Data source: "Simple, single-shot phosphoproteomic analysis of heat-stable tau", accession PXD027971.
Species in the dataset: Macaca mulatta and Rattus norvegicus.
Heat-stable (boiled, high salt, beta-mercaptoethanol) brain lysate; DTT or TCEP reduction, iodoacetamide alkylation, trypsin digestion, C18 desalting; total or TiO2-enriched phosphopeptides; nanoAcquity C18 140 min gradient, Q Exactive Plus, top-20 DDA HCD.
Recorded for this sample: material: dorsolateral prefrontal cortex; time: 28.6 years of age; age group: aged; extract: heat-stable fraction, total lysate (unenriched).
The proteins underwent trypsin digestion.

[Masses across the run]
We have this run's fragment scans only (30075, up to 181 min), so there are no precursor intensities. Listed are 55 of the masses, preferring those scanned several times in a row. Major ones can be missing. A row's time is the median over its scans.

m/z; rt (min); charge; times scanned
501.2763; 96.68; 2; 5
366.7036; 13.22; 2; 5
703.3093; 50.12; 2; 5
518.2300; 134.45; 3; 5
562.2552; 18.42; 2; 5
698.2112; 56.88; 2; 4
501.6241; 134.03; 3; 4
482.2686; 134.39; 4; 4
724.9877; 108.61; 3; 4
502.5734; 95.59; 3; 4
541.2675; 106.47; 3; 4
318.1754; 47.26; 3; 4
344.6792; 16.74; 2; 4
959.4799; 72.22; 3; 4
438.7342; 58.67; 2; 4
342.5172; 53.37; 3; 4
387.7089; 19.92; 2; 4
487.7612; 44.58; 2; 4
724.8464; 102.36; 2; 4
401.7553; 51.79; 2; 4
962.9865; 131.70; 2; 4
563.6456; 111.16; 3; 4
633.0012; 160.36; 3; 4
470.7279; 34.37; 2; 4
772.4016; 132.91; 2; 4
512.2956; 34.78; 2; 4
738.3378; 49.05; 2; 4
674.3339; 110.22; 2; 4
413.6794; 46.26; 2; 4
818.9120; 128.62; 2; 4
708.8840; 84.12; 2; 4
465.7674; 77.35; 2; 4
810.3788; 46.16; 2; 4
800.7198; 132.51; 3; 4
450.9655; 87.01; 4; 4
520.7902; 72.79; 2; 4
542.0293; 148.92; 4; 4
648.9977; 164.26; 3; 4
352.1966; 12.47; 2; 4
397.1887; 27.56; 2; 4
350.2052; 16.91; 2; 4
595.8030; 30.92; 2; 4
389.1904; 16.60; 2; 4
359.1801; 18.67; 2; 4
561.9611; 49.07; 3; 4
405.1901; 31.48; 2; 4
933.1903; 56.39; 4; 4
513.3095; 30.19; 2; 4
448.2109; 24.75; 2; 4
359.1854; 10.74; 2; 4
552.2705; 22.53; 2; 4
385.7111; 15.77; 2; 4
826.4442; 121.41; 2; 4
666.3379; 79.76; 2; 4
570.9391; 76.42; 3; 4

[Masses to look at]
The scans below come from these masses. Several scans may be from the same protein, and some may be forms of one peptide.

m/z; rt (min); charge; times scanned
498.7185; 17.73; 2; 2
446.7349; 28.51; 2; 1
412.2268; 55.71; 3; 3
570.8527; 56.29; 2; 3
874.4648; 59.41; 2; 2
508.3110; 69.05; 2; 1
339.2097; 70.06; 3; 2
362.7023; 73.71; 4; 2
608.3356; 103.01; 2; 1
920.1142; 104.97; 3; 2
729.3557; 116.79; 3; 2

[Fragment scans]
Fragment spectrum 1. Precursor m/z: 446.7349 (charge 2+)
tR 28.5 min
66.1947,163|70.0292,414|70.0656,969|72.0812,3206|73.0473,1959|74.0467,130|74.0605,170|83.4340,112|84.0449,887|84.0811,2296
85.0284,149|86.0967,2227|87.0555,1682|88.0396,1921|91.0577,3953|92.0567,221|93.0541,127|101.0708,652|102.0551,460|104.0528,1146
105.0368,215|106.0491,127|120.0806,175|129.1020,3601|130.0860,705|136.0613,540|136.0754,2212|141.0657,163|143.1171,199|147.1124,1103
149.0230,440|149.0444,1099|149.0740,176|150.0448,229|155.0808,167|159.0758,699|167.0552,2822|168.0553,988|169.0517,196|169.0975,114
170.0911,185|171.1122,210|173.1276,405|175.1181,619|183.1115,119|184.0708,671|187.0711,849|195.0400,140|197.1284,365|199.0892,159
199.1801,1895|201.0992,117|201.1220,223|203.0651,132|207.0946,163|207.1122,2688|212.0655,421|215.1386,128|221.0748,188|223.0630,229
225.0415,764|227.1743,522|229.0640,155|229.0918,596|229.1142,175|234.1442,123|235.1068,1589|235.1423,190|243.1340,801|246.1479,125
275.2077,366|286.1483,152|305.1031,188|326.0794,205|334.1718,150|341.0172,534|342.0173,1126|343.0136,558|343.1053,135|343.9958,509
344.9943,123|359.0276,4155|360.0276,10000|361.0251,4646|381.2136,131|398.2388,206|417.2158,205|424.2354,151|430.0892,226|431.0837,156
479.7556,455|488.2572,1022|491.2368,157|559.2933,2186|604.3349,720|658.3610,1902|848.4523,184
Rank 1: AYVAANQR
Estimated confidence: 0.99
Competing matches: none
Labelled peaks: 175.1181 is y(1); 417.2158 is y(3); 488.2572 is y(4); 559.2933 is y(5); 658.3610 is y(6); 235.1068 is b(2); 334.1718 is b(3); 286.1483 is y(2)-NH3; 207.1122 is a(2); 72.0812 is imm V; 84.0449 is imm Q-NH3; 87.0555 is imm N; 101.0708 is imm Q; 136.0754 is imm Y

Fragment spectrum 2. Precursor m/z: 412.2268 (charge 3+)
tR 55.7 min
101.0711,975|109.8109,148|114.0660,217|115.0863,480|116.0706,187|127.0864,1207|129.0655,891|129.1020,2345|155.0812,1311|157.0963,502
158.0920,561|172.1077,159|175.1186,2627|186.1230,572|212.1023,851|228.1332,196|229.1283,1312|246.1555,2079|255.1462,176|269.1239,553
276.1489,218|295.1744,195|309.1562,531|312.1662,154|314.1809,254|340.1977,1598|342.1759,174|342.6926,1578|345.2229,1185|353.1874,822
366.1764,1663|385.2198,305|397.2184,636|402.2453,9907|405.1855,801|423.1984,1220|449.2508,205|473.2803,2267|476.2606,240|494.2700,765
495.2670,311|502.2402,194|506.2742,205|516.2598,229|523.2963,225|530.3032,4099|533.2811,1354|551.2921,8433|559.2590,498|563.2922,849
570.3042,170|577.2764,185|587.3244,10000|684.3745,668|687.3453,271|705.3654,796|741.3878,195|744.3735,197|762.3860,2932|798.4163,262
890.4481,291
Rank 1: KGPGPGGPGGAGVAR
Estimated confidence: 0.99
Competing matches: none
Labelled peaks: 175.1186 is y(1); 246.1555 is y(2); 345.2229 is y(3); 402.2453 is y(4); 473.2803 is y(5); 530.3032 is y(6); 587.3244 is y(7); 684.3745 is y(8); 342.6926 is y(8)++; 798.4163 is y(10); 186.1230 is b(2); 340.1977 is b(4); 494.2700 is b(6); 551.2921 is b(7); 276.1489 is b(7)++; 705.3654 is b(9); 353.1874 is b(9)++; 762.3860 is b(10); 890.4481 is b(12); 158.0920 is y(1)-NH3; 229.1283 is y(2)-NH3; 385.2198 is y(4)-NH3; 570.3042 is y(7)-NH3; 476.2606 is b(6)-H2O; 533.2811 is b(7)-H2O; 744.3735 is b(10)-H2O; 523.2963 is a(7); 101.0711 is internal-GA-CO; 127.0864 is internal-GP-CO; 129.0655 is internal-GA; 129.1020 is internal-GV-CO; 155.0812 is internal-GP; 157.0963 is internal-GV; 212.1023 is internal-GPG; 228.1332 is internal-AGV; 269.1239 is internal-GPGG; 309.1562 is internal-GPGP; 366.1764 is internal-PGPGG; 423.1984 is internal-PGGPGG

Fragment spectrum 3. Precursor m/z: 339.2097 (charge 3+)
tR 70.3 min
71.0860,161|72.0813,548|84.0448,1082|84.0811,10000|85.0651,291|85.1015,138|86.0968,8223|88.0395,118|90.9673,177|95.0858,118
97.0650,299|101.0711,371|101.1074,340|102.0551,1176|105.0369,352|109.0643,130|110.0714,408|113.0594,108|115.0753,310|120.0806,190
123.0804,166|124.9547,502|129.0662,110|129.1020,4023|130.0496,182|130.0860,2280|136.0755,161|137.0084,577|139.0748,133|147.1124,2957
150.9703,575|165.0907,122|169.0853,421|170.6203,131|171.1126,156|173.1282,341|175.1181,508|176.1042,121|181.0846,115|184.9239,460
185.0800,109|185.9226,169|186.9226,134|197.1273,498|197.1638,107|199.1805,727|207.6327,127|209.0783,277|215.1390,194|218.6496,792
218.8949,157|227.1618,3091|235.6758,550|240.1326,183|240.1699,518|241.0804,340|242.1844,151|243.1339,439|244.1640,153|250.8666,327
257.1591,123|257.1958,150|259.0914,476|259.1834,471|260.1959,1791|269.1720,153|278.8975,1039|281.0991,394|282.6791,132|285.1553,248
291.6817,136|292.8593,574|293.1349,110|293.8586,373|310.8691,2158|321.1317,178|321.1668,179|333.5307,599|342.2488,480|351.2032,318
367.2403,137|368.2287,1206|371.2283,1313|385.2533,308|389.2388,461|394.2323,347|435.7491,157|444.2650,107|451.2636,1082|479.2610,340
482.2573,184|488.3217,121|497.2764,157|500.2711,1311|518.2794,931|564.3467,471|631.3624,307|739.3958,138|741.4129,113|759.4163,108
Rank 1: KKQIEELK
Estimated confidence: 0.95
Competing matches: none
Labelled peaks: 147.1124 is y(1); 260.1959 is y(2); 389.2388 is y(3); 518.2794 is y(4); 631.3624 is y(5); 759.4163 is y(6); 444.2650 is y(7)++; 257.1958 is b(2); 129.1020 is b(2)++; 385.2533 is b(3); 130.0860 is y(1)-NH3; 242.1844 is y(2)-H2O; 371.2283 is y(3)-H2O; 500.2711 is y(4)-H2O; 741.4129 is y(6)-H2O; 435.7491 is y(7)-NH3++; 240.1699 is b(2)-NH3; 367.2403 is b(3)-H2O; 368.2287 is b(3)-NH3; 739.3958 is b(6)-NH3; 101.1074 is a(1); 333.5307 is p-NH3+++; 215.1390 is internal-IE-CO; 241.0804 is internal-EE-H2O; 243.1339 is internal-IE; 257.1591 is internal-KQ; 259.0914 is internal-EE; 84.0448 is imm E-H2O; 84.0811 is imm K-NH3; 86.0968 is imm L/I; 101.0711 is imm Q; 102.0551 is imm E

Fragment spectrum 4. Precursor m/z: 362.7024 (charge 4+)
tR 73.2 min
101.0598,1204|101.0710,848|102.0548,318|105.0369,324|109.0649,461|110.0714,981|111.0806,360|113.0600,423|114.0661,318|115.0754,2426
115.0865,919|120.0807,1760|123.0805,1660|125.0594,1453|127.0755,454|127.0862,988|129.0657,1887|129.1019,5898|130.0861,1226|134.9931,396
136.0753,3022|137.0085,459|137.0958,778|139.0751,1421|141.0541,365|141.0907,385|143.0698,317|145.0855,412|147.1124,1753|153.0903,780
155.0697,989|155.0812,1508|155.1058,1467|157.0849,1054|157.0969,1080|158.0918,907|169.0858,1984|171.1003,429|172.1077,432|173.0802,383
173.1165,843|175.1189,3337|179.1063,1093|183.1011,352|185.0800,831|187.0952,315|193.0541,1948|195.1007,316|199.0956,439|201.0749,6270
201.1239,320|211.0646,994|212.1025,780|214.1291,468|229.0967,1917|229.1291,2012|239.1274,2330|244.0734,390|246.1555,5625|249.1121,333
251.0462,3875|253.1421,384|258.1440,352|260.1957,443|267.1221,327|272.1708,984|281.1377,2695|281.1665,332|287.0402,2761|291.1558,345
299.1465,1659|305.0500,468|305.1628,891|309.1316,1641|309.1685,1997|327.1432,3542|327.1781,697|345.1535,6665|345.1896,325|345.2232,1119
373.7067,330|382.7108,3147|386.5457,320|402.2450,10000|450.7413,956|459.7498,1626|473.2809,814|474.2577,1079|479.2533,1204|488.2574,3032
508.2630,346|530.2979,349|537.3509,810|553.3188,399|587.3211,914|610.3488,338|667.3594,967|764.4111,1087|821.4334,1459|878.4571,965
Compared with scan 2, the neutral mass is about 213.12 Da heavier. Shared peaks include scan 2's y(1), y(2), y(3), y(4), y(5), y(6) and y(7). Shifted by that mass, divided by the ion's charge: that scan's b(4) to 553.3188 (b(6) here), b(7) to 764.4111 (b(9) here), b(7)++ to 382.7108 (b(9)++ here), b(9)++ to 459.7498 (b(11)++ here).
Rank 1: GRKGPGPGGPGGAGVAR
Estimated confidence: 0.99
Competing matches: none
Labelled peaks: 175.1189 is y(1); 246.1555 is y(2); 345.2232 is y(3); 173.1165 is y(3)++; 402.2450 is y(4); 473.2809 is y(5); 530.2979 is y(6); 587.3211 is y(7); 214.1291 is b(2); 553.3188 is b(6); 764.4111 is b(9); 382.7108 is b(9)++; 459.7498 is b(11)++; 488.2574 is b(12)++; 158.0918 is y(1)-NH3; 229.1291 is y(2)-NH3; 373.7067 is b(9)-H2O++; 450.7413 is b(11)-H2O++; 479.2533 is b(12)-H2O++; 212.1025 is internal-GPG

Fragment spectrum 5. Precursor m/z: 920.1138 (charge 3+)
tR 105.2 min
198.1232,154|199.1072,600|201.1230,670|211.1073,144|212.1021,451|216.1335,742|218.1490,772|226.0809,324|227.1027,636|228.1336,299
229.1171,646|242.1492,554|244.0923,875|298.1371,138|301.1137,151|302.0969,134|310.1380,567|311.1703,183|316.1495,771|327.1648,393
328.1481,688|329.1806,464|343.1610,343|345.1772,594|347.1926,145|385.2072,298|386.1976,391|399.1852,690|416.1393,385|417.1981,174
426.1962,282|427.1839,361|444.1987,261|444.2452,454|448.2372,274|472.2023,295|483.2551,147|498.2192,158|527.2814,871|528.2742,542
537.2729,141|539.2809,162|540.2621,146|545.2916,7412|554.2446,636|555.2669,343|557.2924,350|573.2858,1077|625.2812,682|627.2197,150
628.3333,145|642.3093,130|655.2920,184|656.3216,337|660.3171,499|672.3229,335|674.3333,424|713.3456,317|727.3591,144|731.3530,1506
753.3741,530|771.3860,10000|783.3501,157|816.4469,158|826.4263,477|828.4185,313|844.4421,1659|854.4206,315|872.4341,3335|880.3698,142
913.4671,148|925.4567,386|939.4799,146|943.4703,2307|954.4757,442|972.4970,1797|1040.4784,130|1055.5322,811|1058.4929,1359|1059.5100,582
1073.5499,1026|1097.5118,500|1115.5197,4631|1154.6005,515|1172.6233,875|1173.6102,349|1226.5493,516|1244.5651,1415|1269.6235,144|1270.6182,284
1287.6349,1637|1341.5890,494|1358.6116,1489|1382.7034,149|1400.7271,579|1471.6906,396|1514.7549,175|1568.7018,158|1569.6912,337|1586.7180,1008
Rank 1: SKEVESALQTVDLNEGDATPEPTEAK
Estimated confidence: 0.99
Competing matches: none
Labelled peaks: 218.1490 is y(2); 347.1926 is y(3); 448.2372 is y(4); 545.2916 is y(5); 674.3333 is y(6); 771.3860 is y(7); 386.1976 is y(7)++; 872.4341 is y(8); 943.4703 is y(9); 1058.4929 is y(10); 1115.5197 is y(11); 1244.5651 is y(12); 1358.6116 is y(13); 1471.6906 is y(14); 1586.7180 is y(15); 216.1335 is b(2); 345.1772 is b(3); 444.2452 is b(4); 573.2858 is b(5); 660.3171 is b(6); 731.3530 is b(7); 844.4421 is b(8); 972.4970 is b(9); 1073.5499 is b(10); 537.2729 is b(10)++; 1172.6233 is b(11); 1287.6349 is b(12); 1400.7271 is b(13); 1514.7549 is b(14); 201.1230 is y(2)-NH3; 329.1806 is y(3)-H2O; 527.2814 is y(5)-H2O; 528.2742 is y(5)-NH3; 656.3216 is y(6)-H2O; 753.3741 is y(7)-H2O; 854.4206 is y(8)-H2O; 925.4567 is y(9)-H2O; 1040.4784 is y(10)-H2O; 1097.5118 is y(11)-H2O; 1226.5493 is y(12)-H2O; 1341.5890 is y(13)-NH3; 1568.7018 is y(15)-H2O; 1569.6912 is y(15)-NH3; 198.1232 is b(2)-H2O; 199.1072 is b(2)-NH3; 327.1648 is b(3)-H2O; 328.1481 is b(3)-NH3; 555.2669 is b(5)-H2O; 642.3093 is b(6)-H2O; 713.3456 is b(7)-H2O; 826.4263 is b(8)-H2O; 954.4757 is b(9)-H2O; 1055.5322 is b(10)-H2O; 1154.6005 is b(11)-H2O; 1269.6235 is b(12)-H2O; 1270.6182 is b(12)-NH3; 1382.7034 is b(13)-H2O; 816.4469 is a(8); 211.1073 is internal-EV-H2O; 226.0809 is internal-NE-H2O; 227.1027 is internal-PE; 228.1336 is internal-LN; 229.1171 is internal-EV; 242.1492 is internal-LQ; 244.0923 is internal-NE; 298.1371 is internal-VES-H2O; 301.1137 is internal-NEG; 302.0969 is internal-EGD; 316.1495 is internal-VES; 343.1610 is internal-DLN; 399.1852 is internal-ATPE; 416.1393 is internal-NEGD; 472.2023 is internal-DLNE; 554.2446 is internal-PEPTE; 625.2812 is internal-PEPTEA

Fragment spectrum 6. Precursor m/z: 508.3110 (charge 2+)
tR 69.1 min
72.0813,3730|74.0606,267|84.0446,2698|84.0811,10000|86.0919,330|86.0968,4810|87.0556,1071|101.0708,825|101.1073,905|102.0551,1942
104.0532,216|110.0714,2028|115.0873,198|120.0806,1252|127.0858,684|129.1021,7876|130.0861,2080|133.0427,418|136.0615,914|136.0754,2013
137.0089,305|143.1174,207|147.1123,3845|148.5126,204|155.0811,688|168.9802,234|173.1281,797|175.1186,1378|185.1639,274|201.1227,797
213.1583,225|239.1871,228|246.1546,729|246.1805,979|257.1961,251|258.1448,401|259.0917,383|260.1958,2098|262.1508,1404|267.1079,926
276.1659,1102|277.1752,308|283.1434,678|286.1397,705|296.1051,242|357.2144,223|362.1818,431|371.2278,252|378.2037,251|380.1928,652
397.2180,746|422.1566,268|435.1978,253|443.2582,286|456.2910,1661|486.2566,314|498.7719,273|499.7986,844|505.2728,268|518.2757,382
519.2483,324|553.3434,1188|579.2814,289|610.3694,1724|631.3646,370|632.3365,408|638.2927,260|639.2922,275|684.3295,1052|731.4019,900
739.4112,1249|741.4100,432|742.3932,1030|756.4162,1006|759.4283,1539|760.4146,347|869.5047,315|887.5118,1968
The same neutral mass as scan 3, in a different charge state. The peaks in common include that scan's b(2), y(1), y(2), y(4), y(5) and y(6).
Rank 1: KKQIEELK
Estimated confidence: 0.99
Competing matches: none
Labelled peaks: 147.1123 is y(1); 260.1958 is y(2); 518.2757 is y(4); 631.3646 is y(5); 759.4283 is y(6); 887.5118 is y(7); 257.1961 is b(2); 756.4162 is b(6); 869.5047 is b(7); 129.1021 is y(1)-H2O; 130.0861 is y(1)-NH3; 371.2278 is y(3)-H2O; 741.4100 is y(6)-H2O; 742.3932 is y(6)-NH3; 239.1871 is b(2)-H2O; 101.1073 is a(1); 499.7986 is p-NH3++; 84.0446 is imm E-H2O; 84.0811 is imm K-NH3; 86.0968 is imm L/I; 101.0708 is imm Q; 102.0551 is imm E

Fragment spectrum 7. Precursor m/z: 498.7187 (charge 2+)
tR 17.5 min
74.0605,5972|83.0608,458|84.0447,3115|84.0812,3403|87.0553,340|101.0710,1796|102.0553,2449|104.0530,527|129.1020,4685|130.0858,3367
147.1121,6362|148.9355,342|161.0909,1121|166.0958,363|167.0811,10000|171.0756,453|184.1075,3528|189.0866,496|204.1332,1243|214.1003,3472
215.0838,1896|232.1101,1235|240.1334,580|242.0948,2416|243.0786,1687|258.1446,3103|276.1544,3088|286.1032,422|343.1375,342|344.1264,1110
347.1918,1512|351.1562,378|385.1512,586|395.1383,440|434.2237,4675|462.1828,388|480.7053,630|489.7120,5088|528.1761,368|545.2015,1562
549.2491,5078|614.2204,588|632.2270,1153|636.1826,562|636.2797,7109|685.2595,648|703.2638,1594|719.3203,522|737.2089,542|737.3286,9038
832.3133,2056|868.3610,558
Rank 1: QMTSDSAEK
Estimated confidence: 0.99
Competing matches: none
Labelled peaks: 147.1121 is y(1); 276.1544 is y(2); 347.1918 is y(3); 434.2237 is y(4); 549.2491 is y(5); 636.2797 is y(6); 737.3286 is y(7); 868.3610 is y(8); 129.1020 is y(1)-H2O; 130.0858 is y(1)-NH3; 258.1446 is y(2)-H2O; 719.3203 is y(7)-H2O; 242.0948 is b(2)-H2O; 243.0786 is b(2)-NH3; 344.1264 is b(3)-NH3; 545.2015 is b(5)-H2O; 632.2270 is b(6)-H2O; 703.2638 is b(7)-H2O; 832.3133 is b(8)-H2O; 101.0710 is a(1); 232.1101 is a(2); 489.7120 is p-H2O++; 161.0909 is internal-TS-CO; 171.0756 is internal-TS-H2O; 189.0866 is internal-TS; 74.0605 is imm T; 84.0447 is imm E-H2O; 84.0812 is imm K-NH3; 102.0553 is imm E; 104.0530 is imm M

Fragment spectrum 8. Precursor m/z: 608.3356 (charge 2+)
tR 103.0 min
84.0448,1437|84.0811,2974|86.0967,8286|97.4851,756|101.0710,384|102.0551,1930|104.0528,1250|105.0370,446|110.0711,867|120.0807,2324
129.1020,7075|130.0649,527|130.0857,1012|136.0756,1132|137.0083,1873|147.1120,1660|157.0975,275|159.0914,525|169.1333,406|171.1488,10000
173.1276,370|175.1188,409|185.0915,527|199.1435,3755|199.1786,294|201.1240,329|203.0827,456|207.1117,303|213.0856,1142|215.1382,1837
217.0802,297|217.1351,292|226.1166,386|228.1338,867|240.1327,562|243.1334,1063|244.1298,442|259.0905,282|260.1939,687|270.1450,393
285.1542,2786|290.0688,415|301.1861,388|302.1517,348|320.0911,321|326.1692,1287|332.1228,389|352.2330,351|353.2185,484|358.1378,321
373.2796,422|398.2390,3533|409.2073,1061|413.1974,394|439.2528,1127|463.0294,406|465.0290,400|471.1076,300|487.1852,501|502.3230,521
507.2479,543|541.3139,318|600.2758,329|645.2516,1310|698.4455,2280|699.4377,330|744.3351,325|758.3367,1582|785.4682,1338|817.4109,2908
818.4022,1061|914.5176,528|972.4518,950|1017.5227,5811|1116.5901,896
Rank 1: VVCESPVEIIK
Estimated confidence: 0.99
Competing matches: none
Labelled peaks: 147.1120 is y(1); 260.1939 is y(2); 373.2796 is y(3); 502.3230 is y(4); 698.4455 is y(6); 785.4682 is y(7); 914.5176 is y(8); 1017.5227 is y(9); 1116.5901 is y(10); 199.1435 is b(2); 302.1517 is b(3); 129.1020 is y(1)-H2O; 130.0857 is y(1)-NH3; 171.1488 is a(2); 320.0911 is internal-CES; 326.1692 is internal-PVE; 332.1228 is internal-VCE; 439.2528 is internal-PVEI; 84.0448 is imm E-H2O; 84.0811 is imm K-NH3; 86.0967 is imm L/I; 102.0551 is imm E

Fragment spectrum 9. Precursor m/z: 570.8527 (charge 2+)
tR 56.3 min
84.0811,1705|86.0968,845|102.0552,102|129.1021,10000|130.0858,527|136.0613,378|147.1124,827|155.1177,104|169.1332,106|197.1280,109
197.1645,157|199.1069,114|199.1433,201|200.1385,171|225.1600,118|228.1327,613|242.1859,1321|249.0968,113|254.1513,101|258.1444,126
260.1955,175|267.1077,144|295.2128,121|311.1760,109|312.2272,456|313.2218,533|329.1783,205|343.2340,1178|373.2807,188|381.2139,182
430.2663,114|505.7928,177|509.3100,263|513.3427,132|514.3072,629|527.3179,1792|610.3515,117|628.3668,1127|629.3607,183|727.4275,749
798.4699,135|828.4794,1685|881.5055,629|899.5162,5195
Rank 1: LKATVTPSPVK
Estimated confidence: 0.99
Competing matches: none
Labelled peaks: 147.1124 is y(1); 343.2340 is y(3); 430.2663 is y(4); 527.3179 is y(5); 628.3668 is y(6); 727.4275 is y(7); 828.4794 is y(8); 899.5162 is y(9); 514.3072 is y(10)++; 242.1859 is b(2); 313.2218 is b(3); 513.3427 is b(5); 798.4699 is b(8); 129.1021 is y(1)-H2O; 130.0858 is y(1)-NH3; 509.3100 is y(5)-H2O; 610.3515 is y(6)-H2O; 881.5055 is y(9)-H2O; 505.7928 is y(10)-NH3++; 225.1600 is b(2)-NH3; 295.2128 is b(3)-H2O; 169.1332 is internal-PV-CO; 197.1280 is internal-PV; 199.1069 is internal-TP; 200.1385 is internal-KA; 381.2139 is internal-PSPV; 84.0811 is imm K-NH3; 86.0968 is imm L/I

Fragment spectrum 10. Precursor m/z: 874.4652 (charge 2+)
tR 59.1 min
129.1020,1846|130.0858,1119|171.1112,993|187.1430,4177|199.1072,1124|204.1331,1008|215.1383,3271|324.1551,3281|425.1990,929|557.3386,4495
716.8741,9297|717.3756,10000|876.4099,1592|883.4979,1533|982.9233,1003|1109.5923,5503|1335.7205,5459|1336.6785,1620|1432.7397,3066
Rank 1: TITPPEPEPTGAPQKGK
Estimated confidence: 0.90
Competing matches: none
Labelled peaks: 204.1331 is y(2); 557.3386 is y(5); 883.4979 is y(9); 1109.5923 is y(11); 1432.7397 is y(14); 716.8741 is y(14)++; 215.1383 is b(2); 129.1020 is y(1)-H2O; 130.0858 is y(1)-NH3; 187.1430 is a(2); 171.1112 is internal-TP-CO; 199.1072 is internal-TP; 324.1551 is internal-PPE; 425.1990 is internal-TPPE; 717.3756 is y(14)++ 13C

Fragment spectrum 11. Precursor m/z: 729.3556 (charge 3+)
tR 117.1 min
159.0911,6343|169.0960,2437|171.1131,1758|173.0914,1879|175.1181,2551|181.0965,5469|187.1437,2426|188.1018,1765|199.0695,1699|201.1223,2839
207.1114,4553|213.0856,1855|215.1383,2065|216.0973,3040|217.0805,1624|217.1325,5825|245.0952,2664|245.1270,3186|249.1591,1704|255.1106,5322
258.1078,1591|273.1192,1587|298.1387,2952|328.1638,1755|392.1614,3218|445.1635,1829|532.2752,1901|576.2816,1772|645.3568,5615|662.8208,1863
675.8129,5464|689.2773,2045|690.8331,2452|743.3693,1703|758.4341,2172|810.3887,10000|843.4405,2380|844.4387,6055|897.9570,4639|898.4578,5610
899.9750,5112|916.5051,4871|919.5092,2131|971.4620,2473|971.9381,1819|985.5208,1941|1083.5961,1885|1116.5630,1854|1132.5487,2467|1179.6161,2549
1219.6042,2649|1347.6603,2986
Rank 1: M[Oxidation]PFPVNHGASSEGTLLQDAAK
Estimated confidence: 0.90
Competing matches: none
Labelled peaks: 532.2752 is y(5); 645.3568 is y(6); 758.4341 is y(7); 916.5051 is y(9); 1219.6042 is y(12); 1347.6603 is y(14); 897.9570 is y(18)++; 245.0952 is b(2); 392.1614 is b(3); 201.1223 is y(2)-NH3; 181.0965 is b(2)-CH4SO; 328.1638 is b(3)-CH4SO; 216.0973 is internal-GAS; 258.1078 is internal-DAA; 576.2816 is internal-PVNHGA; 898.4578 is y(18)++ 13C

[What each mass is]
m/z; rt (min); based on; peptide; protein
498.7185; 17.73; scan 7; QMTSDSAEK; Brain enriched myelin associated protein 1 (G7N4H9)
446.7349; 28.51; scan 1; AYVAANQR; C19orf25
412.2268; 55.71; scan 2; KGPGPGGPGGAGVAR; NRGN
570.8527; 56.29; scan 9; LKATVTPSPVK; NUCKS1
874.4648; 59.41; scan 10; TITPPEPEPTGAPQKGK; Brain enriched myelin associated protein 1 (G7N4H9)
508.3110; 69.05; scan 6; KKQIEELK; UCHL1
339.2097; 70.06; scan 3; KKQIEELK; UCHL1
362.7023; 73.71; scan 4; GRKGPGPGGPGGAGVAR; NRGN
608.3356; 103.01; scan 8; VVCESPVEIIK; Brain enriched myelin associated protein 1 (G7N4H9)
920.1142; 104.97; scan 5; SKEVESALQTVDLNEGDATPEPTEAK; Brain enriched myelin associated protein 1 (G7N4H9)
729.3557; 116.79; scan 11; M[Oxidation]PFPVNHGASSEGTLLQDAAK; UCHL1

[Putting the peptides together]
- Scans 2 and 4: 2 peptides of Neurogranin (NRGN, F6THG0). These scans cover residues 52-68 of its 78 residues.
- Scans 3, 6 and 11: 2 peptides of Ubiquitin carboxyl-terminal hydrolase (UCHL1, A0A1D5RBB0). These scans cover residues 184-191 and 299-319 of its 343 residues.
- Scans 5, 7, 8 and 10: 4 peptides of Brain enriched myelin associated protein 1 (EGK_02280, G7N4H9). These scans cover residues 426-462 and 480-505 of its 614 residues.